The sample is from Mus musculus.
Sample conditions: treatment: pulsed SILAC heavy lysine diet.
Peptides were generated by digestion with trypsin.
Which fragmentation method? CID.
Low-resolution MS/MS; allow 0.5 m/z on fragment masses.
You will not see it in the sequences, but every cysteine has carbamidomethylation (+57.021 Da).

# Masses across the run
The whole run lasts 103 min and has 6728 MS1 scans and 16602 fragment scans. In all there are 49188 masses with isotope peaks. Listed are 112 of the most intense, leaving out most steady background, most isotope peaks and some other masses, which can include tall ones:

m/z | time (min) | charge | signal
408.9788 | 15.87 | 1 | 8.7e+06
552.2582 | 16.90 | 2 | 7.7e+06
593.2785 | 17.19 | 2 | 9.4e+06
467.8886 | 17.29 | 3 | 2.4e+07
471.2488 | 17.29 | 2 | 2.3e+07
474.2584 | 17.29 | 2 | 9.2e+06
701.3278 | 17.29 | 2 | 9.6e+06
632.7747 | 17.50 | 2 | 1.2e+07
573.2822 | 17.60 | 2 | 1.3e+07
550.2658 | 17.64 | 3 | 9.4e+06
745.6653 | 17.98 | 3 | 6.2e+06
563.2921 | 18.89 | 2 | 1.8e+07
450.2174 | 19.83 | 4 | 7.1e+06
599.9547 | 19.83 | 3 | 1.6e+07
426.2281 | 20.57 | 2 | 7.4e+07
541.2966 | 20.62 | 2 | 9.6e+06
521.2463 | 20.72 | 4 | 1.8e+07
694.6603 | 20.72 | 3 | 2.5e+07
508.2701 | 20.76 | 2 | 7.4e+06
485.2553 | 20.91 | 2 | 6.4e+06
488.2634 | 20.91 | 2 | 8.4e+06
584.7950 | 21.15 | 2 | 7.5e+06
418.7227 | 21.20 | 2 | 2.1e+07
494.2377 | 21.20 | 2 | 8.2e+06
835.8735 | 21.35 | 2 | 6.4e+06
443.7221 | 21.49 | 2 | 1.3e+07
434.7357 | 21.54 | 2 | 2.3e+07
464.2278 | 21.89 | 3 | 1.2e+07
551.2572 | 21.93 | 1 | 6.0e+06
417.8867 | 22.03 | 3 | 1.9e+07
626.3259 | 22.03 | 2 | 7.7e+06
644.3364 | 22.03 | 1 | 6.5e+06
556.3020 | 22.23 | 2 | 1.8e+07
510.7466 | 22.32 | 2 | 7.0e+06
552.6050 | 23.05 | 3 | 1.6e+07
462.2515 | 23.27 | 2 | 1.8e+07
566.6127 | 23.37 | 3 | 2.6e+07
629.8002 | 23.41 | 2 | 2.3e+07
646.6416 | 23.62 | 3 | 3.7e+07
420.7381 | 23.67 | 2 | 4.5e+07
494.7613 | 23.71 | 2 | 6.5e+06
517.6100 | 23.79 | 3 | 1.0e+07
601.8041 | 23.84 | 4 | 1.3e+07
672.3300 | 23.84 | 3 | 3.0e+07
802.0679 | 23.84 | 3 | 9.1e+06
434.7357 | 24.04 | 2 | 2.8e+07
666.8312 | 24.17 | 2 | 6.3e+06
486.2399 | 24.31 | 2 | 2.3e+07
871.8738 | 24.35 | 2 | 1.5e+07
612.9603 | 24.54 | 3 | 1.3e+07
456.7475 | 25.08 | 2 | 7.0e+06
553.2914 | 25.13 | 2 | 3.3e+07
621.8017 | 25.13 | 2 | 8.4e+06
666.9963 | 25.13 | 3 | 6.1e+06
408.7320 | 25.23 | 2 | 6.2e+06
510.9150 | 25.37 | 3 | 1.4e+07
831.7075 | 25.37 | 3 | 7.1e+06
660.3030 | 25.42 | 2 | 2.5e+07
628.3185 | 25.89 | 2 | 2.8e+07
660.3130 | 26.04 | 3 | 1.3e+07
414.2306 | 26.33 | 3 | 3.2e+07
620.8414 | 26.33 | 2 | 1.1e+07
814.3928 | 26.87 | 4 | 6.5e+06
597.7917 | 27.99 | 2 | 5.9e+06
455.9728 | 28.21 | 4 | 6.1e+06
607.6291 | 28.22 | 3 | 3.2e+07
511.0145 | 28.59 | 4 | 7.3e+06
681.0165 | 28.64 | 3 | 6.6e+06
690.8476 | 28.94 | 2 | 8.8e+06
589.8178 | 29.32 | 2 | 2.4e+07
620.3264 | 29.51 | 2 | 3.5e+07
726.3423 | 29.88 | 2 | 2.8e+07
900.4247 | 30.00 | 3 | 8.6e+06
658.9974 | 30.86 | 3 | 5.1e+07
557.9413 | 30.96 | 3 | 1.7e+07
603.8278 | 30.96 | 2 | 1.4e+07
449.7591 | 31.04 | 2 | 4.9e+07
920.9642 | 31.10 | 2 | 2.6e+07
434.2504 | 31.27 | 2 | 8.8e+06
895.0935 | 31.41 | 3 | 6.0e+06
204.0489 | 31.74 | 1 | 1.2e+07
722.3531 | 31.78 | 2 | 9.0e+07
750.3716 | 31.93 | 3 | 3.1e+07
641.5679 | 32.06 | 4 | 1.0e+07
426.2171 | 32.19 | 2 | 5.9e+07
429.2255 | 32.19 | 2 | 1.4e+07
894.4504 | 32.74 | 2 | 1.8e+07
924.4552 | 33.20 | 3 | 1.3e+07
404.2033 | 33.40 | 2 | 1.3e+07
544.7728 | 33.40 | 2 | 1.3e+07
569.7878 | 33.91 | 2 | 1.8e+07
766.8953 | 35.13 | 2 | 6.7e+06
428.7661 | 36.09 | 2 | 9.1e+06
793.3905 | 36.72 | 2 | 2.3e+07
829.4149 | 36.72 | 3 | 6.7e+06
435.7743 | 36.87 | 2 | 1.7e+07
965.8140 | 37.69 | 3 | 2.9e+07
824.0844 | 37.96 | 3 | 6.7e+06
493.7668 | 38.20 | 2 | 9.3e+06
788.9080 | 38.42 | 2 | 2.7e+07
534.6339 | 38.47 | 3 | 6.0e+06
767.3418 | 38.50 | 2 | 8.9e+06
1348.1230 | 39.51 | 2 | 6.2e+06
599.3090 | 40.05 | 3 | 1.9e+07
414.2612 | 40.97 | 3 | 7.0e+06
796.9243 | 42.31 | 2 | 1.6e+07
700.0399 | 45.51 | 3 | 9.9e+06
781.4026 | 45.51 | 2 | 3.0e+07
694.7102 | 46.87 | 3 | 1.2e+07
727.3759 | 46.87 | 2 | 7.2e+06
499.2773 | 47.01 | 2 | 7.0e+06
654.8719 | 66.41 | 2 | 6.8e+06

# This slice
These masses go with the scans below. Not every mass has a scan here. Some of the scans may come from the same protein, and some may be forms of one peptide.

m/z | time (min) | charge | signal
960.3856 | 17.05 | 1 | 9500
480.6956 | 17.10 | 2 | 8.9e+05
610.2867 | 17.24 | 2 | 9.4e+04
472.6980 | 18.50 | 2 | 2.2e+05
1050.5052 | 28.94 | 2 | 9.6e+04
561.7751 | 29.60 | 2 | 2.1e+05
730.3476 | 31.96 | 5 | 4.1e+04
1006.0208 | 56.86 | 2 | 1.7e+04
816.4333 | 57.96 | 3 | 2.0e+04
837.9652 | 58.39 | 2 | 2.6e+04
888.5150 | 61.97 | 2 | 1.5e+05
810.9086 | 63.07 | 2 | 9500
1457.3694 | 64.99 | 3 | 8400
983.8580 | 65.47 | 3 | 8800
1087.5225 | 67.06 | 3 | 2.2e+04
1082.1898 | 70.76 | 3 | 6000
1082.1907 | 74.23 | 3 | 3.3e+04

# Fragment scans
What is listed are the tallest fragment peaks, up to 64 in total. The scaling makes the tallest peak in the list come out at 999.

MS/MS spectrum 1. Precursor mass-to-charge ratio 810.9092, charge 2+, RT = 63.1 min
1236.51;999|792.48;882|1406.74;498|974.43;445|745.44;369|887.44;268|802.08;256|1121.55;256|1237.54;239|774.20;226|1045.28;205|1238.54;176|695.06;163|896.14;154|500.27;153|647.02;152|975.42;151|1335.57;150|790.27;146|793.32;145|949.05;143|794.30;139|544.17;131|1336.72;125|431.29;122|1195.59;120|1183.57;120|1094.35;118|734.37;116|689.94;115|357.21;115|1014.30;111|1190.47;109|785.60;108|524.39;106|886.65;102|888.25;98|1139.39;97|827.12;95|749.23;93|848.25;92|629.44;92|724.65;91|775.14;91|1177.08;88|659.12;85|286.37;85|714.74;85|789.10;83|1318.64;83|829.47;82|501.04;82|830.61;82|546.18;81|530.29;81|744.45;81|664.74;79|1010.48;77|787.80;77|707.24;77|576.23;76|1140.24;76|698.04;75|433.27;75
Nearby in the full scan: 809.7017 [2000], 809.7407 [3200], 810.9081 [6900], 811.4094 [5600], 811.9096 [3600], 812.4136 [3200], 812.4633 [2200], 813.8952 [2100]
Peptide call: TIAVDFSLDDIYDK[Label:13C(6)]
Chance of being right: 0.99
Source protein: Very-long-chain 3-oxoacyl-CoA reductase (Hsd17b12, O70503)
Fragment ions:
1236.51;999 y10|792.48;882 unassigned|1406.74;498 y12|974.43;445 y8|745.44;369 unassigned|887.44;268 y7|802.08;256 prec-H2O(2+)|1121.55;256 y9|1237.54;239 y10 M+1|774.20;226 y6|1045.28;205 unassigned|1238.54;176 unassigned|695.06;163 unassigned|896.14;154 unassigned|500.27;153 b5|647.02;152 unassigned|975.42;151 y8 M+1|1335.57;150 y11|790.27;146 unassigned|793.32;145 unassigned|949.05;143 unassigned|794.30;139 unassigned|544.17;131 y4|1336.72;125 y11 M+1|431.29;122 y3|1195.59;120 unassigned|1183.57;120 unassigned|1094.35;118 unassigned|734.37;116 b7|689.94;115 unassigned|357.21;115 a4|1014.30;111 unassigned|1190.47;109 b11|785.60;108 unassigned|524.39;106 unassigned|886.65;102 unassigned|888.25;98 y7 M+1|1139.39;97 unassigned|827.12;95 unassigned|749.23;93 unassigned|848.25;92 unassigned|629.44;92 unassigned|724.65;91 unassigned|775.14;91 y6 M+1|1177.08;88 unassigned|659.12;85 unassigned|286.37;85 unassigned|714.74;85 unassigned|789.10;83 unassigned|1318.64;83 unassigned|829.47;82 b8-H2O|501.04;82 unassigned|830.61;82 unassigned|546.18;81 unassigned|530.29;81 unassigned|744.45;81 unassigned|664.74;79 unassigned|1010.48;77 unassigned|787.80;77 unassigned|707.24;77 unassigned|576.23;76 unassigned|1140.24;76 unassigned|698.04;75 unassigned|433.27;75 unassigned

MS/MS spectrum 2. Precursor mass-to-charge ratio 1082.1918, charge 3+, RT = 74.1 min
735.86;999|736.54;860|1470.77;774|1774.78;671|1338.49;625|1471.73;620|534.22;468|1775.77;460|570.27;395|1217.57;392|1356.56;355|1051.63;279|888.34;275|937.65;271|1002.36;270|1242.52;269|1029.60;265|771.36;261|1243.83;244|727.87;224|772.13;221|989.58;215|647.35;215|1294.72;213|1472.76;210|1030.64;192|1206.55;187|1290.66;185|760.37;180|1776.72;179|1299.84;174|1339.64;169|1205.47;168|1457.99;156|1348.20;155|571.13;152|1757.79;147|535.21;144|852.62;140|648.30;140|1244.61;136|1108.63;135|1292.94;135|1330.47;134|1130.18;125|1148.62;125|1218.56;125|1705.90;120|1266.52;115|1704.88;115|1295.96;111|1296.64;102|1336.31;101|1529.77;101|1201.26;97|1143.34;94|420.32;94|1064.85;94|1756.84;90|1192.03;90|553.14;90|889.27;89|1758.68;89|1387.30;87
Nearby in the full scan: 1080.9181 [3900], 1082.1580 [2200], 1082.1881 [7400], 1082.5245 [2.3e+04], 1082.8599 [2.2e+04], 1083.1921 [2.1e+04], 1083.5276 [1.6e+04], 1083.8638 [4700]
Peptide call: DLQNVSTGDVNVEM[Oxidation]NAAPGVDLTQLLNNMR
Chance of being right: 0.99
Source protein: Keratin, type I cytoskeletal 10 (Krt10, P02535) (or a close relative)
Fragment ions:
735.86;999 y13(2+)|736.54;860 unassigned|1470.77;774 y13|1774.78;671 b17|1338.49;625 y25(2+)|1471.73;620 y13 M+1|534.22;468 y4|1775.77;460 b17 M+1|570.27;395 b5|1217.57;392 y10|1356.56;355 b26(2+)|1051.63;279 y19(2+)|888.34;275 y7 or b17(2+)|937.65;271 y17(2+)|1002.36;270 y18(2+)|1242.52;269 b12|1029.60;265 b10|771.36;261 y14(2+)|1243.83;244 unassigned|727.87;224 unassigned|772.13;221 unassigned|989.58;215 y8|647.35;215 y5|1294.72;213 y24(2+)|1472.76;210 unassigned|1030.64;192 b10 M+1|1206.55;187 y22-H2O(2+)|1290.66;185 b25-H2O(2+)|760.37;180 y6|1776.72;179 unassigned|1299.84;174 b25(2+)|1339.64;169 unassigned|1205.47;168 unassigned|1457.99;156 unassigned|1348.20;155 unassigned|571.13;152 b5 M+1|1757.79;147 b17-NH3|535.21;144 y4 M+1|852.62;140 b16(2+)|648.30;140 unassigned|1244.61;136 unassigned|1108.63;135 y20(2+)|1292.94;135 unassigned|1330.47;134 unassigned|1130.18;125 unassigned|1148.62;125 unassigned|1218.56;125 y10 M+1|1705.90;120 unassigned|1266.52;115 unassigned|1704.88;115 unassigned|1295.96;111 unassigned|1296.64;102 unassigned|1336.31;101 unassigned|1529.77;101 unassigned|1201.26;97 unassigned|1143.34;94 unassigned|420.32;94 y3|1064.85;94 unassigned|1756.84;90 unassigned|1192.03;90 unassigned|553.14;90 unassigned|889.27;89 unassigned|1758.68;89 b17-NH3 M+1|1387.30;87 unassigned

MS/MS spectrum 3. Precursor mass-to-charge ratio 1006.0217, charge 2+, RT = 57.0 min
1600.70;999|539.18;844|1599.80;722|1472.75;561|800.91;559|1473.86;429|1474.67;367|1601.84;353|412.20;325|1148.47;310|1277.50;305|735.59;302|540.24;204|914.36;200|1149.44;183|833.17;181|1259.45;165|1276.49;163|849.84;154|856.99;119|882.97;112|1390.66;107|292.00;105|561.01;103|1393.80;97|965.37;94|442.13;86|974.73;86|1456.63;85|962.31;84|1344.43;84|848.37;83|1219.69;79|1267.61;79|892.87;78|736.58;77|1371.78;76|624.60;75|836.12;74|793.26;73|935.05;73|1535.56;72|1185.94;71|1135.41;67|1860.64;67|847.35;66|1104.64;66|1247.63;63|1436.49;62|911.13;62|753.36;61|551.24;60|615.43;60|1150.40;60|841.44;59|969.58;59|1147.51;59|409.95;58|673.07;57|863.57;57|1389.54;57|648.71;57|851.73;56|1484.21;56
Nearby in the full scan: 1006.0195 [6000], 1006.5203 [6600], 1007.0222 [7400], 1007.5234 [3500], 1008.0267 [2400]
Peptide call: AIGAVPLIQGEYM[Oxidation]IPCEK[Label:13C(6)]
Chance of being right: 0.99
Source protein: Cathepsin D (Ctsd, P18242)
Fragment ions:
1600.70;999 unassigned|539.18;844 y4|1599.80;722 y13|1472.75;561 b14|800.91;559 unassigned|1473.86;429 b14 M+1|1474.67;367 unassigned|1601.84;353 unassigned|412.20;325 b5|1148.47;310 y9|1277.50;305 unassigned|735.59;302 b8|540.24;204 y4 M+1|914.36;200 y16(2+)|1149.44;183 y9 M+1|833.17;181 unassigned|1259.45;165 y10-NH3|1276.49;163 y10|849.84;154 y14(2+)|856.99;119 unassigned|882.97;112 unassigned|1390.66;107 unassigned|292.00;105 unassigned|561.01;103 unassigned|1393.80;97 unassigned|965.37;94 unassigned|442.13;86 y3|974.73;86 unassigned|1456.63;85 unassigned|962.31;84 y7|1344.43;84 unassigned|848.37;83 unassigned|1219.69;79 unassigned|1267.61;79 unassigned|892.87;78 unassigned|736.58;77 b8 M+1|1371.78;76 unassigned|624.60;75 unassigned|836.12;74 unassigned|793.26;73 unassigned|935.05;73 unassigned|1535.56;72 unassigned|1185.94;71 unassigned|1135.41;67 unassigned|1860.64;67 unassigned|847.35;66 unassigned|1104.64;66 unassigned|1247.63;63 unassigned|1436.49;62 unassigned|911.13;62 unassigned|753.36;61 unassigned|551.24;60 unassigned|615.43;60 unassigned|1150.40;60 unassigned|841.44;59 unassigned|969.58;59 unassigned|1147.51;59 unassigned|409.95;58 unassigned|673.07;57 unassigned|863.57;57 b9|1389.54;57 y11|648.71;57 unassigned|851.73;56 unassigned|1484.21;56 unassigned

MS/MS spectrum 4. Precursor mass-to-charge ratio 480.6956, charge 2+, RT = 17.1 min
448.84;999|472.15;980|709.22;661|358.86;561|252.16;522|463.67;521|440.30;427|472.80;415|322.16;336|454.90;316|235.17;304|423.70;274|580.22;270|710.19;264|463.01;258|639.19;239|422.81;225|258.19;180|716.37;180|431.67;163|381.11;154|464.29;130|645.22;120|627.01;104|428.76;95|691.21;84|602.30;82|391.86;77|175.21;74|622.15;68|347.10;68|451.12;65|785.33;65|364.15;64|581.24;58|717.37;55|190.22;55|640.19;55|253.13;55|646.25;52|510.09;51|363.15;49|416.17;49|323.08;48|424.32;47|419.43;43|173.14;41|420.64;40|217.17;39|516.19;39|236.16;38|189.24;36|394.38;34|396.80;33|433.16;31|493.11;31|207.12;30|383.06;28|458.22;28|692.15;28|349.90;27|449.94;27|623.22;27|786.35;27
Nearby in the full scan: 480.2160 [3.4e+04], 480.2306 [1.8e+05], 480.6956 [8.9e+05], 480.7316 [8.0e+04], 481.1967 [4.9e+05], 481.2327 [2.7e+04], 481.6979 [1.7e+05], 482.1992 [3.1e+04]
Peptide call: NHEEEM[Oxidation]R
Chance of being right: 0.99
Source protein: Keratin, type I cytoskeletal 10 (Krt10, P02535) (or a close relative)
Fragment ions:
448.84;999 unassigned|472.15;980 prec-H2O(2+)|709.22;661 y5|358.86;561 unassigned|252.16;522 b2|463.67;521 unassigned|440.30;427 unassigned|472.80;415 unassigned|322.16;336 y2|454.90;316 unassigned|235.17;304 unassigned|423.70;274 y6(2+)|580.22;270 y4|710.19;264 y5 M+1|463.01;258 unassigned|639.19;239 b5|422.81;225 unassigned|258.19;180 unassigned|716.37;180 unassigned|431.67;163 unassigned|381.11;154 b3|464.29;130 unassigned|645.22;120 unassigned|627.01;104 unassigned|428.76;95 unassigned|691.21;84 y5-H2O|602.30;82 unassigned|391.86;77 unassigned|175.21;74 y1|622.15;68 b5-NH3|347.10;68 unassigned|451.12;65 y3|785.33;65 unassigned|364.15;64 b3-NH3|581.24;58 y4 M+1|717.37;55 unassigned|190.22;55 unassigned|640.19;55 b5 M+1|253.13;55 unassigned|646.25;52 unassigned|510.09;51 b4|363.15;49 b3-H2O|416.17;49 unassigned|323.08;48 unassigned|424.32;47 unassigned|419.43;43 unassigned|173.14;41 unassigned|420.64;40 unassigned|217.17;39 unassigned|516.19;39 unassigned|236.16;38 unassigned|189.24;36 unassigned|394.38;34 unassigned|396.80;33 unassigned|433.16;31 y3-H2O|493.11;31 b4-NH3|207.12;30 unassigned|383.06;28 unassigned|458.22;28 unassigned|692.15;28 unassigned|349.90;27 unassigned|449.94;27 unassigned|623.22;27 b5-NH3 M+1|786.35;27 unassigned

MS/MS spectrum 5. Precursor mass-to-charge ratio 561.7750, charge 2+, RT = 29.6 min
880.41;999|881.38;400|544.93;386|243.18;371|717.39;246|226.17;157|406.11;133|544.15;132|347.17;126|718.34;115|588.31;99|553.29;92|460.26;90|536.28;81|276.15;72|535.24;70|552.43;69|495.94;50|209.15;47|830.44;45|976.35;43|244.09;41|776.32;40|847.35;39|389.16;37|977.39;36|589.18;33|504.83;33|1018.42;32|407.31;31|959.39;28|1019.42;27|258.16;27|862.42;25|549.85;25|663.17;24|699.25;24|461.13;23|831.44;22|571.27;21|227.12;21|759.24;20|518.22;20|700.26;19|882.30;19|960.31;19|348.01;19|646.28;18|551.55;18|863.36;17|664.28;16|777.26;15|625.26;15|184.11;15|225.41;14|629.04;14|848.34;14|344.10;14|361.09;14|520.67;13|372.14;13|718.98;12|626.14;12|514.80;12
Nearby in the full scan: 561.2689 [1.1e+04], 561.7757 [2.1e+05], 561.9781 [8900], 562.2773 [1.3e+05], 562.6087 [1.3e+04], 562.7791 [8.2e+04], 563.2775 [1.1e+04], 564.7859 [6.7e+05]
Peptide call: NQYEQLAEK
Chance of being right: 0.99
Source protein: Keratin, type I cytoskeletal 10 (Krt10, P02535) (or a close relative)
Fragment ions:
880.41;999 y7|881.38;400 y7 M+1|544.93;386 unassigned|243.18;371 b2|717.39;246 y6|226.17;157 b2-NH3|406.11;133 b3|544.15;132 unassigned|347.17;126 y3|718.34;115 y6 M+1|588.31;99 y5|553.29;92 unassigned|460.26;90 y4|536.28;81 unassigned|276.15;72 y2|535.24;70 b4|552.43;69 unassigned|495.94;50 unassigned|209.15;47 unassigned|830.44;45 b7-NH3|976.35;43 b8|244.09;41 unassigned|776.32;40 b6|847.35;39 b7|389.16;37 b3-NH3|977.39;36 unassigned|589.18;33 y5 M+1|504.83;33 y8(2+)|1018.42;32 unassigned|407.31;31 b3 M+1|959.39;28 b8-NH3|1019.42;27 unassigned|258.16;27 y2-H2O|862.42;25 y7-H2O|549.85;25 unassigned|663.17;24 b5|699.25;24 y6-H2O|461.13;23 y4 M+1|831.44;22 b7-NH3 M+1|571.27;21 y5-NH3|227.12;21 unassigned|759.24;20 b6-NH3|518.22;20 unassigned|700.26;19 unassigned|882.30;19 unassigned|960.31;19 b8-NH3 M+1|348.01;19 unassigned|646.28;18 unassigned|551.55;18 unassigned|863.36;17 unassigned|664.28;16 unassigned|777.26;15 b6 M+1|625.26;15 unassigned|184.11;15 unassigned|225.41;14 unassigned|629.04;14 unassigned|848.34;14 b7 M+1|344.10;14 unassigned|361.09;14 unassigned|520.67;13 unassigned|372.14;13 unassigned|718.98;12 unassigned|626.14;12 unassigned|514.80;12 unassigned

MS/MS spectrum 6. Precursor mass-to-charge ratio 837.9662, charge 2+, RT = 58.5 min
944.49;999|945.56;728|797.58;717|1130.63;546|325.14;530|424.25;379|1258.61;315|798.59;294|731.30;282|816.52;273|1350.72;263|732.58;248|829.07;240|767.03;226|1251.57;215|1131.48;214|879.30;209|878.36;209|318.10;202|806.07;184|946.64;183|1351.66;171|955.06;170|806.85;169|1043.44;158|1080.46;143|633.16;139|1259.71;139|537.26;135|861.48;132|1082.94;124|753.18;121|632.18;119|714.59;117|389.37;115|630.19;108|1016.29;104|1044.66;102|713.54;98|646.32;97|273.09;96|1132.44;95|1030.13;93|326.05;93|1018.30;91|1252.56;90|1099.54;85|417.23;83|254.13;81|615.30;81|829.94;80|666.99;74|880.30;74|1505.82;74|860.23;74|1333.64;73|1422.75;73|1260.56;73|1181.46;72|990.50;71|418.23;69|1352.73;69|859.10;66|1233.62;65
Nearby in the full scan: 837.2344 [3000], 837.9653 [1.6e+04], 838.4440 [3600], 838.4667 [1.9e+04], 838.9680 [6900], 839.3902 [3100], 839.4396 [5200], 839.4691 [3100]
Peptide call: GIFVQSVM[Oxidation]PYLVATK[Label:13C(6)]
Chance of being right: 0.99
Source protein: Very-long-chain 3-oxoacyl-CoA reductase (Hsd17b12, O70503)
Fragment ions:
944.49;999 y8|945.56;728 y8 M+1|797.58;717 y7|1130.63;546 y10|325.14;530 y3|424.25;379 y4|1258.61;315 y11|798.59;294 y7 M+1|731.30;282 b7|816.52;273 unassigned|1350.72;263 b12|732.58;248 unassigned|829.07;240 prec-H2O(2+)|767.03;226 unassigned|1251.57;215 b11|1131.48;214 y10 M+1|879.30;209 unassigned|878.36;209 b8|318.10;202 b3|806.07;184 unassigned|946.64;183 unassigned|1351.66;171 b12 M+1|955.06;170 unassigned|806.85;169 unassigned|1043.44;158 y9|1080.46;143 unassigned|633.16;139 unassigned|1259.71;139 y11 M+1|537.26;135 y5|861.48;132 unassigned|1082.94;124 unassigned|753.18;121 unassigned|632.18;119 b6|714.59;117 unassigned|389.37;115 unassigned|630.19;108 unassigned|1016.29;104 unassigned|1044.66;102 unassigned|713.54;98 unassigned|646.32;97 unassigned|273.09;96 unassigned|1132.44;95 unassigned|1030.13;93 unassigned|326.05;93 unassigned|1018.30;91 unassigned|1252.56;90 b11 M+1|1099.54;85 unassigned|417.23;83 b4|254.13;81 y2|615.30;81 b6-NH3|829.94;80 unassigned|666.99;74 unassigned|880.30;74 unassigned|1505.82;74 b14-NH3|860.23;74 b8-H2O|1333.64;73 b12-NH3|1422.75;73 unassigned|1260.56;73 unassigned|1181.46;72 unassigned|990.50;71 unassigned|418.23;69 unassigned|1352.73;69 unassigned|859.10;66 unassigned|1233.62;65 b11-H2O

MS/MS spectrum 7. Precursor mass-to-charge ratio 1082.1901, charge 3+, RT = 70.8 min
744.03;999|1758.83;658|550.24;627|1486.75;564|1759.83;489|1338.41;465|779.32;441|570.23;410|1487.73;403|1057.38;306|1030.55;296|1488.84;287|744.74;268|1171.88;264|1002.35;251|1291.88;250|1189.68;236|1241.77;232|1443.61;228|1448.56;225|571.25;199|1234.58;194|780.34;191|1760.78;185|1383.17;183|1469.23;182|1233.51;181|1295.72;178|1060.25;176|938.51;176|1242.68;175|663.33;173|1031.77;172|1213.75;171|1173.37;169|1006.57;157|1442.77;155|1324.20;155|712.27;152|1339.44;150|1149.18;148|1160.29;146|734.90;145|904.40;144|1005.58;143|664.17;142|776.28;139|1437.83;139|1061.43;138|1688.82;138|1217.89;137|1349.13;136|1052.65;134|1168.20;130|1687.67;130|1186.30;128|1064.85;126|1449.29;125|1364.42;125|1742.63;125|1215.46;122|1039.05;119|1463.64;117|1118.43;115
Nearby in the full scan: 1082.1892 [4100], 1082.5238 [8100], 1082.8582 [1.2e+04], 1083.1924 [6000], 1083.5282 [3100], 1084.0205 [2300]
The same precursor as scan 2, but 3 min earlier. A modification may sit on another residue here, which would move the fragments between the two sites. The peaks in common include scan 2's b5, y18(2+) and y25(2+).
Peptide call: DLQNVSTGDVNVEMNAAPGVDLTQLLNNM[Oxidation]R
Chance of being right: 0.90
Source protein: Keratin, type I cytoskeletal 10 (Krt10, P02535) (or a close relative)
Fragment ions:
744.03;999 y13(2+)|1758.83;658 b17|550.24;627 y4|1486.75;564 y13|1759.83;489 b17 M+1|1338.41;465 y25(2+)|779.32;441 y14(2+)|570.23;410 b5|1487.73;403 y13 M+1|1057.38;306 unassigned|1030.55;296 unassigned|1488.84;287 unassigned|744.74;268 unassigned|1171.88;264 unassigned|1002.35;251 y18(2+)|1291.88;250 b25(2+)|1189.68;236 unassigned|1241.77;232 unassigned|1443.61;228 unassigned|1448.56;225 unassigned|571.25;199 b5 M+1|1234.58;194 unassigned|780.34;191 unassigned|1760.78;185 unassigned|1383.17;183 unassigned|1469.23;182 unassigned|1233.51;181 y10|1295.72;178 unassigned|1060.25;176 unassigned|938.51;176 unassigned|1242.68;175 unassigned|663.33;173 y5|1031.77;172 unassigned|1213.75;171 unassigned|1173.37;169 unassigned|1006.57;157 b20(2+)|1442.77;155 unassigned|1324.20;155 unassigned|712.27;152 unassigned|1339.44;150 unassigned|1149.18;148 unassigned|1160.29;146 unassigned|734.90;145 unassigned|904.40;144 y7|1005.58;143 y8|664.17;142 unassigned|776.28;139 y6|1437.83;139 unassigned|1061.43;138 unassigned|1688.82;138 b16 M+1|1217.89;137 unassigned|1349.13;136 unassigned|1052.65;134 unassigned|1168.20;130 unassigned|1687.67;130 b16|1186.30;128 unassigned|1064.85;126 unassigned|1449.29;125 unassigned|1364.42;125 unassigned|1742.63;125 unassigned|1215.46;122 y22(2+) or y10-H2O|1039.05;119 unassigned|1463.64;117 unassigned|1118.43;115 y9

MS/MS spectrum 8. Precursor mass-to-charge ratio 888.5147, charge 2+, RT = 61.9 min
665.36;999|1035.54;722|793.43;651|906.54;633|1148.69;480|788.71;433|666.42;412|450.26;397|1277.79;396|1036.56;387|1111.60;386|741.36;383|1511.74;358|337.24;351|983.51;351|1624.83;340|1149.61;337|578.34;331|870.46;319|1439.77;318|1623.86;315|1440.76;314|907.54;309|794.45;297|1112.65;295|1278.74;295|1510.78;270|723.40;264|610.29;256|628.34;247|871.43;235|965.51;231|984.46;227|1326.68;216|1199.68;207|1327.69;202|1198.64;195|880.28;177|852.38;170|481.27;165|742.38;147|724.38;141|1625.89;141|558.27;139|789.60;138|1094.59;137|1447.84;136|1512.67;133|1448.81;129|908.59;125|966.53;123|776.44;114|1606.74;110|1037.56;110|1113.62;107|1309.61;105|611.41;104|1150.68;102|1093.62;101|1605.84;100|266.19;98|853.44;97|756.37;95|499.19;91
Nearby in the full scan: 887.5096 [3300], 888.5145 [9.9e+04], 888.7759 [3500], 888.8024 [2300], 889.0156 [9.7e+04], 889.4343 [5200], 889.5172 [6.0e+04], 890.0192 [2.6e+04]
Peptide call: TVQGLEIELQSQLALK[Label:13C(6)]
Chance of being right: 0.99
Source protein: Keratin, type I cytoskeletal 10 (Krt10, P02535) (or a close relative)
Fragment ions:
665.36;999 y6|1035.54;722 y9|793.43;651 y7|906.54;633 y8|1148.69;480 y10|788.71;433 y14(2+)|666.42;412 y6 M+1|450.26;397 y4|1277.79;396 y11|1036.56;387 y9 M+1|1111.60;386 b10|741.36;383 b7|1511.74;358 unassigned|337.24;351 y3|983.51;351 b9|1624.83;340 b15 M+1|1149.61;337 y10 M+1|578.34;331 y5|870.46;319 b8|1439.77;318 b13|1623.86;315 b15|1440.76;314 b13 M+1|907.54;309 y8 M+1|794.45;297 y7 M+1|1112.65;295 b10 M+1|1278.74;295 y11 M+1|1510.78;270 b14|723.40;264 b7-H2O|610.29;256 b6-H2O|628.34;247 b6|871.43;235 unassigned|965.51;231 b9-H2O|984.46;227 b9 M+1|1326.68;216 b12|1199.68;207 unassigned|1327.69;202 b12 M+1|1198.64;195 b11|880.28;177 unassigned|852.38;170 b8-H2O|481.27;165 b5-H2O|742.38;147 b7 M+1|724.38;141 unassigned|1625.89;141 unassigned|558.27;139 unassigned|789.60;138 unassigned|1094.59;137 b10-NH3|1447.84;136 y13|1512.67;133 unassigned|1448.81;129 y13 M+1|908.59;125 unassigned|966.53;123 unassigned|776.44;114 y7-NH3|1606.74;110 b15-NH3|1037.56;110 unassigned|1113.62;107 unassigned|1309.61;105 b12-NH3|611.41;104 b6-H2O M+1|1150.68;102 unassigned|1093.62;101 b10-H2O|1605.84;100 b15-H2O|266.19;98 y2|853.44;97 unassigned|756.37;95 unassigned|499.19;91 b5

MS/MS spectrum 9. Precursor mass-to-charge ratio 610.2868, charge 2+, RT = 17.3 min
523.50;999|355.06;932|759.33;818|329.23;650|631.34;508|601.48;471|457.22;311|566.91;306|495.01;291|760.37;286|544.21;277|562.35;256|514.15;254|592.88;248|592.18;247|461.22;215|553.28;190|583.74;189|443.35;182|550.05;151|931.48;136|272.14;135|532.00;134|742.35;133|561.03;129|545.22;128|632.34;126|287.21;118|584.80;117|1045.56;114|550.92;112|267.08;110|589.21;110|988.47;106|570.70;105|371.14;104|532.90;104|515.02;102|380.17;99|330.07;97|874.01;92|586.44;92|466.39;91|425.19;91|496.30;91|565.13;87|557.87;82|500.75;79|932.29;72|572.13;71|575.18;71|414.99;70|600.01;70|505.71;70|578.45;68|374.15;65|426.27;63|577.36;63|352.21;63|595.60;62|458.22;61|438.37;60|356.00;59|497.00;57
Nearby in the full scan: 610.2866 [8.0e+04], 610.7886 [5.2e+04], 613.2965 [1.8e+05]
Peptide call: SSGGGDQSSKGPR
Chance of being right: 0.99
Source protein: Keratin, type I cytoskeletal 10 (Krt10, P02535) (or a close relative)
Fragment ions:
523.50;999 y11(2+) or b12(2+)|355.06;932 unassigned|759.33;818 y7|329.23;650 y3|631.34;508 y6|601.48;471 prec-H2O(2+)|457.22;311 y4|566.91;306 y12(2+)|495.01;291 y10(2+)|760.37;286 y7 M+1|544.21;277 y5|562.35;256 unassigned|514.15;254 unassigned|592.88;248 unassigned|592.18;247 unassigned|461.22;215 b6|553.28;190 unassigned|583.74;189 unassigned|443.35;182 unassigned|550.05;151 unassigned|931.48;136 y9|272.14;135 y2|532.00;134 unassigned|742.35;133 y7-NH3|561.03;129 unassigned|545.22;128 y5 M+1|632.34;126 y6 M+1|287.21;118 unassigned|584.80;117 unassigned|1045.56;114 y11 or b12|550.92;112 unassigned|267.08;110 unassigned|589.21;110 b7|988.47;106 y10|570.70;105 unassigned|371.14;104 unassigned|532.90;104 unassigned|515.02;102 unassigned|380.17;99 y7(2+)|330.07;97 unassigned|874.01;92 unassigned|586.44;92 unassigned|466.39;91 unassigned|425.19;91 unassigned|496.30;91 unassigned|565.13;87 unassigned|557.87;82 unassigned|500.75;79 unassigned|932.29;72 y9 M+1|572.13;71 b7-NH3|575.18;71 unassigned|414.99;70 unassigned|600.01;70 unassigned|505.71;70 unassigned|578.45;68 unassigned|374.15;65 unassigned|426.27;63 unassigned|577.36;63 unassigned|352.21;63 unassigned|595.60;62 unassigned|458.22;61 y4 M+1|438.37;60 unassigned|356.00;59 unassigned|497.00;57 unassigned

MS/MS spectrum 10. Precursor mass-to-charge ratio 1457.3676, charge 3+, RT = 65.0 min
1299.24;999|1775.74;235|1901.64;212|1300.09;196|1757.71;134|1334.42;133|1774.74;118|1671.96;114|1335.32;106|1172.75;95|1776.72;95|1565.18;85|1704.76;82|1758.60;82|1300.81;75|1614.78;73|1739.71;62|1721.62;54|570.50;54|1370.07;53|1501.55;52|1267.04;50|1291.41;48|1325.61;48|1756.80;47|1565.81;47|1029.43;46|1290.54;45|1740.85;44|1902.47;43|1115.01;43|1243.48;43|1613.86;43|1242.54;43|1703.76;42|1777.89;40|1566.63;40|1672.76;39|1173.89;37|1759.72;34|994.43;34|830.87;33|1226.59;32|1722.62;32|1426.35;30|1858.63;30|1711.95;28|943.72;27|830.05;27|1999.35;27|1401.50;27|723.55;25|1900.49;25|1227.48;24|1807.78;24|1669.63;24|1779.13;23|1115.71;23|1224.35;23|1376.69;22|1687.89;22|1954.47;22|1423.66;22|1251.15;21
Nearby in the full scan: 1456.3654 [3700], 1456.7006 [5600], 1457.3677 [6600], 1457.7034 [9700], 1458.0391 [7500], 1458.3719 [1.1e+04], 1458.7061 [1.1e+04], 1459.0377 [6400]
Peptide call: DLQNVSTGDVNVEM[Oxidation]NAAPGVDLTQLLNNMRNQYEQLAEK with a sodium ion in place of a proton (+21.982 Da) (unlocalised)
Chance of being right: 0.35
Alternative assignments: DLQNVSTGDVNVEMNAAP[Oxidation]GVDLTQLLNNMRNQYEQLAEK, carrying a sodium ion in place of a proton (+21.982 Da) at an undetermined site - 0.05
The doubt is over which residue is modified.
Source protein: Keratin, type I cytoskeletal 10 (Krt10, P02535) (or a close relative), if the peptide is right
Fragment ions, assuming the first:
1299.24;999 unassigned|1775.74;235 unassigned|1901.64;212 unassigned|1300.09;196 unassigned|1757.71;134 b17-NH3|1334.42;133 y23(2+)|1774.74;118 b17|1671.96;114 unassigned|1335.32;106 unassigned|1172.75;95 unassigned|1776.72;95 unassigned|1565.18;85 y27(2+)|1704.76;82 unassigned|1758.60;82 b17-NH3 M+1|1300.81;75 y10|1614.78;73 unassigned|1739.71;62 unassigned|1721.62;54 unassigned|570.50;54 unassigned|1370.07;53 y24(2+)|1501.55;52 unassigned|1267.04;50 unassigned|1291.41;48 unassigned|1325.61;48 unassigned|1756.80;47 unassigned|1565.81;47 unassigned|1029.43;46 b10|1290.54;45 unassigned|1740.85;44 unassigned|1902.47;43 unassigned|1115.01;43 unassigned|1243.48;43 b24(2+)|1613.86;43 b30(2+)|1242.54;43 unassigned|1703.76;42 b16|1777.89;40 unassigned|1566.63;40 unassigned|1672.76;39 unassigned|1173.89;37 unassigned|1759.72;34 unassigned|994.43;34 unassigned|830.87;33 unassigned|1226.59;32 unassigned|1722.62;32 unassigned|1426.35;30 unassigned|1858.63;30 unassigned|1711.95;28 unassigned|943.72;27 y15(2+)|830.05;27 unassigned|1999.35;27 unassigned|1401.50;27 unassigned|723.55;25 unassigned|1900.49;25 unassigned|1227.48;24 unassigned|1807.78;24 unassigned|1669.63;24 unassigned|1779.13;23 unassigned|1115.71;23 a11|1224.35;23 unassigned|1376.69;22 unassigned|1687.89;22 unassigned|1954.47;22 unassigned|1423.66;22 unassigned|1251.15;21 unassigned

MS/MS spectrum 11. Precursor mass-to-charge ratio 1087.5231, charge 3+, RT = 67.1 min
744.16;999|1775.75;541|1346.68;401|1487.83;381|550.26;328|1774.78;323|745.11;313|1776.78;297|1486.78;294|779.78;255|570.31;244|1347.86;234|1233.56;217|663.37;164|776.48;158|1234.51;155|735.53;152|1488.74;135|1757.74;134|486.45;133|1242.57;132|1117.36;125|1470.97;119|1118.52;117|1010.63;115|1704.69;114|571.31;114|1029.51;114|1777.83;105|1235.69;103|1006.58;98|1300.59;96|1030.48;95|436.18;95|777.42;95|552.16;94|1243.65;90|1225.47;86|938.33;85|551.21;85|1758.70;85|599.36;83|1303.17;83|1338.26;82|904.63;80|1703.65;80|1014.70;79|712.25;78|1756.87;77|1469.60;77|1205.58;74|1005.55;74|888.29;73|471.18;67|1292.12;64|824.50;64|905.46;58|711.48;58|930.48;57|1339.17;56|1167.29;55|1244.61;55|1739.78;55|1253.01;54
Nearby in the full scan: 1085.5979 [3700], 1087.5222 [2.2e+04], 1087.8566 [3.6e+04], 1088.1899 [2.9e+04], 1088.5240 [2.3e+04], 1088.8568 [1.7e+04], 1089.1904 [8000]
Compared with scan 2, this peptide measures about 15.99 Da heavier. Recurring here: that scan's b5, b10, b12 and b17. Moved by the same mass: scan 2's y3 to 436.18, y4 to 550.26, y5 to 663.37, y6 to 776.48, y8 to 1005.55.
Peptide call: DLQNVSTGDVNVEM[Oxidation]NAAPGVDLTQLLNNM[Oxidation]R
Chance of being right: 0.99
Source protein: Keratin, type I cytoskeletal 10 (Krt10, P02535) (or a close relative)
Fragment ions:
744.16;999 y13(2+)|1775.75;541 unassigned|1346.68;401 unassigned|1487.83;381 unassigned|550.26;328 y4|1774.78;323 b17|745.11;313 unassigned|1776.78;297 unassigned|1486.78;294 y13|779.78;255 unassigned|570.31;244 b5|1347.86;234 unassigned|1233.56;217 y10|663.37;164 y5|776.48;158 y6|1234.51;155 y10 M+1|735.53;152 unassigned|1488.74;135 unassigned|1757.74;134 b17-NH3|486.45;133 unassigned|1242.57;132 b12|1117.36;125 unassigned|1470.97;119 unassigned|1118.52;117 unassigned|1010.63;115 unassigned|1704.69;114 unassigned|571.31;114 b5 M+1|1029.51;114 b10|1777.83;105 unassigned|1235.69;103 unassigned|1006.58;98 unassigned|1300.59;96 unassigned|1030.48;95 unassigned|436.18;95 y3|777.42;95 y6 M+1|552.16;94 unassigned|1243.65;90 b12 M+1|1225.47;86 unassigned|938.33;85 unassigned|551.21;85 y4 M+1|1758.70;85 b17-NH3 M+1|599.36;83 unassigned|1303.17;83 unassigned|1338.26;82 unassigned|904.63;80 unassigned|1703.65;80 b16|1014.70;79 b20(2+)|712.25;78 unassigned|1756.87;77 b17-H2O|1469.60;77 unassigned|1205.58;74 unassigned|1005.55;74 y8|888.29;73 unassigned|471.18;67 b4|1292.12;64 unassigned|824.50;64 unassigned|905.46;58 unassigned|711.48;58 unassigned|930.48;57 b9|1339.17;56 unassigned|1167.29;55 unassigned|1244.61;55 unassigned|1739.78;55 unassigned|1253.01;54 unassigned

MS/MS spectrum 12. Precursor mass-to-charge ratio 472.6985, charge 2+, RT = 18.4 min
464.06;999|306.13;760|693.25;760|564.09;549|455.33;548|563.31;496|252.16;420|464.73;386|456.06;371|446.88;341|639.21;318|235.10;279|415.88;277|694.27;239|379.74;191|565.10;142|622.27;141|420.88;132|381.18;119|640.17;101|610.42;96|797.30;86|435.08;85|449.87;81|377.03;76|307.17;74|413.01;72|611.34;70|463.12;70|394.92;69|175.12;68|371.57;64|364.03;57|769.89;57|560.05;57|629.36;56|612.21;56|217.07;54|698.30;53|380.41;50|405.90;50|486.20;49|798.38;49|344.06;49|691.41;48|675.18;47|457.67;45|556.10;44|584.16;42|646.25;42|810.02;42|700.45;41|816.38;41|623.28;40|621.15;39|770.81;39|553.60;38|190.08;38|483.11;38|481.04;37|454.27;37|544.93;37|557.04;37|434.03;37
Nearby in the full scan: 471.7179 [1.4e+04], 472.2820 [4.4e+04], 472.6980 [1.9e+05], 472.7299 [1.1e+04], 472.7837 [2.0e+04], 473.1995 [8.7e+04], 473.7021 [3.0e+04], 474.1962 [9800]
Compared with scan 4, the neutral mass is about 15.99 Da lighter. Shared peaks include that scan's b2, b3, b5 and y1. Moved by the same mass, divided by the ion's charge: that scan's y2 to 306.13, y3 to 435.08, y4 to 564.09, y5 to 693.25, y6(2+) to 415.88.
Peptide call: NHEEEMR
Chance of being right: 0.99
Source protein: Keratin, type I cytoskeletal 10 (Krt10, P02535) (or a close relative)
Fragment ions:
464.06;999 prec-H2O(2+)|306.13;760 y2|693.25;760 y5|564.09;549 y4|455.33;548 unassigned|563.31;496 unassigned|252.16;420 b2|464.73;386 unassigned|456.06;371 unassigned|446.88;341 unassigned|639.21;318 b5|235.10;279 b2-NH3|415.88;277 y6(2+)|694.27;239 y5 M+1|379.74;191 unassigned|565.10;142 y4 M+1|622.27;141 b5-NH3|420.88;132 unassigned|381.18;119 b3|640.17;101 b5 M+1|610.42;96 unassigned|797.30;86 unassigned|435.08;85 y3|449.87;81 unassigned|377.03;76 unassigned|307.17;74 unassigned|413.01;72 unassigned|611.34;70 unassigned|463.12;70 unassigned|394.92;69 unassigned|175.12;68 y1|371.57;64 unassigned|364.03;57 b3-NH3|769.89;57 unassigned|560.05;57 unassigned|629.36;56 unassigned|612.21;56 unassigned|217.07;54 unassigned|698.30;53 unassigned|380.41;50 unassigned|405.90;50 unassigned|486.20;49 unassigned|798.38;49 unassigned|344.06;49 unassigned|691.41;48 unassigned|675.18;47 y5-H2O|457.67;45 unassigned|556.10;44 unassigned|584.16;42 unassigned|646.25;42 unassigned|810.02;42 unassigned|700.45;41 unassigned|816.38;41 unassigned|623.28;40 b5-NH3 M+1|621.15;39 b5-H2O|770.81;39 unassigned|553.60;38 unassigned|190.08;38 unassigned|483.11;38 unassigned|481.04;37 unassigned|454.27;37 unassigned|544.93;37 unassigned|557.04;37 unassigned|434.03;37 unassigned

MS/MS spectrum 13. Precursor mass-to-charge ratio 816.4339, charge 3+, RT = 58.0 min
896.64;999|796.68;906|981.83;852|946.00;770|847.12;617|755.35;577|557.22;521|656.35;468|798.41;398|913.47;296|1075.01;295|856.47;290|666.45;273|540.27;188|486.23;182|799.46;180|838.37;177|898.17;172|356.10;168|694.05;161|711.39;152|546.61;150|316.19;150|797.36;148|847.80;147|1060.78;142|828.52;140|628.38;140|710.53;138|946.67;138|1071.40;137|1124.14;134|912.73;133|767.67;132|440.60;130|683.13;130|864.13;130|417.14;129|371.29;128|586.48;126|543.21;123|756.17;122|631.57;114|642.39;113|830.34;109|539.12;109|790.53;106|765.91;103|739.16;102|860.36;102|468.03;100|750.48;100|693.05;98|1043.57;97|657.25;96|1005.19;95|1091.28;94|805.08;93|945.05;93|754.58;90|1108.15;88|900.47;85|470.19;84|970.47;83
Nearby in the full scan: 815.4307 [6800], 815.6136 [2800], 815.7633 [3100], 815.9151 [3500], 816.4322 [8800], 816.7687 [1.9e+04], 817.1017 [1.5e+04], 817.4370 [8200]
Peptide call: LGEWAVVTGGTDGIGK[Label:13C(6)]AYAEELAK[Label:13C(6)]
Chance of being right: 0.99
Source protein: Very-long-chain 3-oxoacyl-CoA reductase (Hsd17b12, O70503)
Fragment ions:
896.64;999 y18(2+)|796.68;906 y16(2+)|981.83;852 y20(2+)|946.00;770 y19(2+)|847.12;617 y17(2+)|755.35;577 b7|557.22;521 b5|656.35;468 b6|798.41;398 unassigned|913.47;296 b9|1075.01;295 unassigned|856.47;290 b8|666.45;273 y6|540.27;188 unassigned|486.23;182 b4|799.46;180 unassigned|838.37;177 unassigned|898.17;172 unassigned|356.10;168 unassigned|694.05;161 unassigned|711.39;152 unassigned|546.61;150 unassigned|316.19;150 unassigned|797.36;148 unassigned|847.80;147 unassigned|1060.78;142 unassigned|828.52;140 unassigned|628.38;140 a6|710.53;138 unassigned|946.67;138 unassigned|1071.40;137 unassigned|1124.14;134 unassigned|912.73;133 unassigned|767.67;132 unassigned|440.60;130 unassigned|683.13;130 unassigned|864.13;130 unassigned|417.14;129 unassigned|371.29;128 unassigned|586.48;126 unassigned|543.21;123 unassigned|756.17;122 b7 M+1|631.57;114 y12(2+)|642.39;113 unassigned|830.34;109 unassigned|539.12;109 unassigned|790.53;106 unassigned|765.91;103 unassigned|739.16;102 unassigned|860.36;102 unassigned|468.03;100 unassigned|750.48;100 unassigned|693.05;98 unassigned|1043.57;97 a11|657.25;96 b6 M+1|1005.19;95 unassigned|1091.28;94 unassigned|805.08;93 unassigned|945.05;93 unassigned|754.58;90 unassigned|1108.15;88 unassigned|900.47;85 y8|470.19;84 unassigned|970.47;83 b10

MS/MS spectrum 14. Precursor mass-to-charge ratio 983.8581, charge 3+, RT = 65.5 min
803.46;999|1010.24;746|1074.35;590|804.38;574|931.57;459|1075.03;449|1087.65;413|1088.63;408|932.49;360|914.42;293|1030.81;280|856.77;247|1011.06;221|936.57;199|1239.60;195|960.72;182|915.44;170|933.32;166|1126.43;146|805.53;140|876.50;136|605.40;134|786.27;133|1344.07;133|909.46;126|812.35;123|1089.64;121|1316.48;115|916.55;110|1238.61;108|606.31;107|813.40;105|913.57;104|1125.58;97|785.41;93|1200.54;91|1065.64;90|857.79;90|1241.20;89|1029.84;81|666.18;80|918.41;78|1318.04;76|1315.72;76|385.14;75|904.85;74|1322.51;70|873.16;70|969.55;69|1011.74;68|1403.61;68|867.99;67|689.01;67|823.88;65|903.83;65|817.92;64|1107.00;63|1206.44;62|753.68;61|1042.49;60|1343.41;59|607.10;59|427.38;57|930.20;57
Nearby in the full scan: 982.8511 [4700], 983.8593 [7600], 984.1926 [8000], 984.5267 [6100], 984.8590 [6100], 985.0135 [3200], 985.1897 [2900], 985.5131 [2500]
Peptide call: IHISDVM[Oxidation]PTDLPGLEDLGVQPTPLELK[Label:13C(6)]
Chance of being right: 0.85
Source protein: NADH dehydrogenase [ubiquinone] 1 alpha subcomplex subunit 9, mitochondrial (Ndufa9, Q9DC69)
Fragment ions:
803.46;999 y7|1010.24;746 b19(2+)|1074.35;590 b20(2+)|804.38;574 y7 M+1|931.57;459 y8|1075.03;449 unassigned|1087.65;413 y10|1088.63;408 unassigned|932.49;360 unassigned|914.42;293 unassigned|1030.81;280 unassigned|856.77;247 y16(2+)|1011.06;221 unassigned|936.57;199 unassigned|1239.60;195 unassigned|960.72;182 b18(2+)|915.44;170 unassigned|933.32;166 unassigned|1126.43;146 unassigned|805.53;140 unassigned|876.50;136 unassigned|605.40;134 y5|786.27;133 unassigned|1344.07;133 unassigned|909.46;126 b8|812.35;123 b7|1089.64;121 unassigned|1316.48;115 unassigned|916.55;110 unassigned|1238.61;108 b11|606.31;107 unassigned|813.40;105 unassigned|913.57;104 unassigned|1125.58;97 b10|785.41;93 y7-H2O|1200.54;91 unassigned|1065.64;90 unassigned|857.79;90 unassigned|1241.20;89 y23-H2O(2+)|1029.84;81 unassigned|666.18;80 unassigned|918.41;78 unassigned|1318.04;76 unassigned|1315.72;76 y12|385.14;75 unassigned|904.85;74 unassigned|1322.51;70 unassigned|873.16;70 unassigned|969.55;69 unassigned|1011.74;68 unassigned|1403.61;68 unassigned|867.99;67 unassigned|689.01;67 unassigned|823.88;65 unassigned|903.83;65 unassigned|817.92;64 b15(2+)|1107.00;63 unassigned|1206.44;62 unassigned|753.68;61 b14(2+)|1042.49;60 unassigned|1343.41;59 unassigned|607.10;59 unassigned|427.38;57 unassigned|930.20;57 unassigned

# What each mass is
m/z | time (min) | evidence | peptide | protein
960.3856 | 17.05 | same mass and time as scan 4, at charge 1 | NHEEEM[Oxidation]R | Krt10 (or a close relative)
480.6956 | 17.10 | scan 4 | NHEEEM[Oxidation]R | Krt10 (or a close relative)
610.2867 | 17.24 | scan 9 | SSGGGDQSSKGPR | Krt10 (or a close relative)
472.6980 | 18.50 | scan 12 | NHEEEMR | Krt10 (or a close relative)
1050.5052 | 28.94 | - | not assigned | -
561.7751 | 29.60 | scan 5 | NQYEQLAEK | Krt10 (or a close relative)
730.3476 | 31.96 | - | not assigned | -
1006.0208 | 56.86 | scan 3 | AIGAVPLIQGEYM[Oxidation]IPCEK[Label:13C(6)] | Ctsd
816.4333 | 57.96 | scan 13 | LGEWAVVTGGTDGIGK[Label:13C(6)]AYAEELAK[Label:13C(6)] | Hsd17b12
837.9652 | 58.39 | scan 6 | GIFVQSVM[Oxidation]PYLVATK[Label:13C(6)] | Hsd17b12
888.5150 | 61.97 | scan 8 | TVQGLEIELQSQLALK[Label:13C(6)] | Krt10 (or a close relative)
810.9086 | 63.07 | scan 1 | TIAVDFSLDDIYDK[Label:13C(6)] | Hsd17b12
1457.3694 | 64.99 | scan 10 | DLQNVSTGDVNVEM[Oxidation]NAAPGVDLTQLLNNMRNQYEQLAEK plus a sodium ion in place of a proton (+21.982 Da), site not determined (only a guess) | Krt10 (or a close relative), if the peptide is right
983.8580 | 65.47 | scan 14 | IHISDVM[Oxidation]PTDLPGLEDLGVQPTPLELK[Label:13C(6)] | Ndufa9
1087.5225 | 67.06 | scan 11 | DLQNVSTGDVNVEM[Oxidation]NAAPGVDLTQLLNNM[Oxidation]R | Krt10 (or a close relative)
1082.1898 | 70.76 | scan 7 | DLQNVSTGDVNVEMNAAPGVDLTQLLNNM[Oxidation]R | Krt10 (or a close relative)
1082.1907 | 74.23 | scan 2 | DLQNVSTGDVNVEM[Oxidation]NAAPGVDLTQLLNNMR | Krt10 (or a close relative)

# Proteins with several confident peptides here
- Scans 1, 6 and 13: 3 peptides of Very-long-chain 3-oxoacyl-CoA reductase (Hsd17b12, O70503). These scans cover residues 49-72, 104-117 and 224-238 of its 312 residues.
- Scans 2, 4, 5, 7, 8, 9, 11 and 12: 5 peptides of Keratin, type I cytoskeletal 10 (Krt10, P02535). These scans cover residues 284-329, 369-384 and 557-569 of its 570 residues. Scan 10 may belong here too.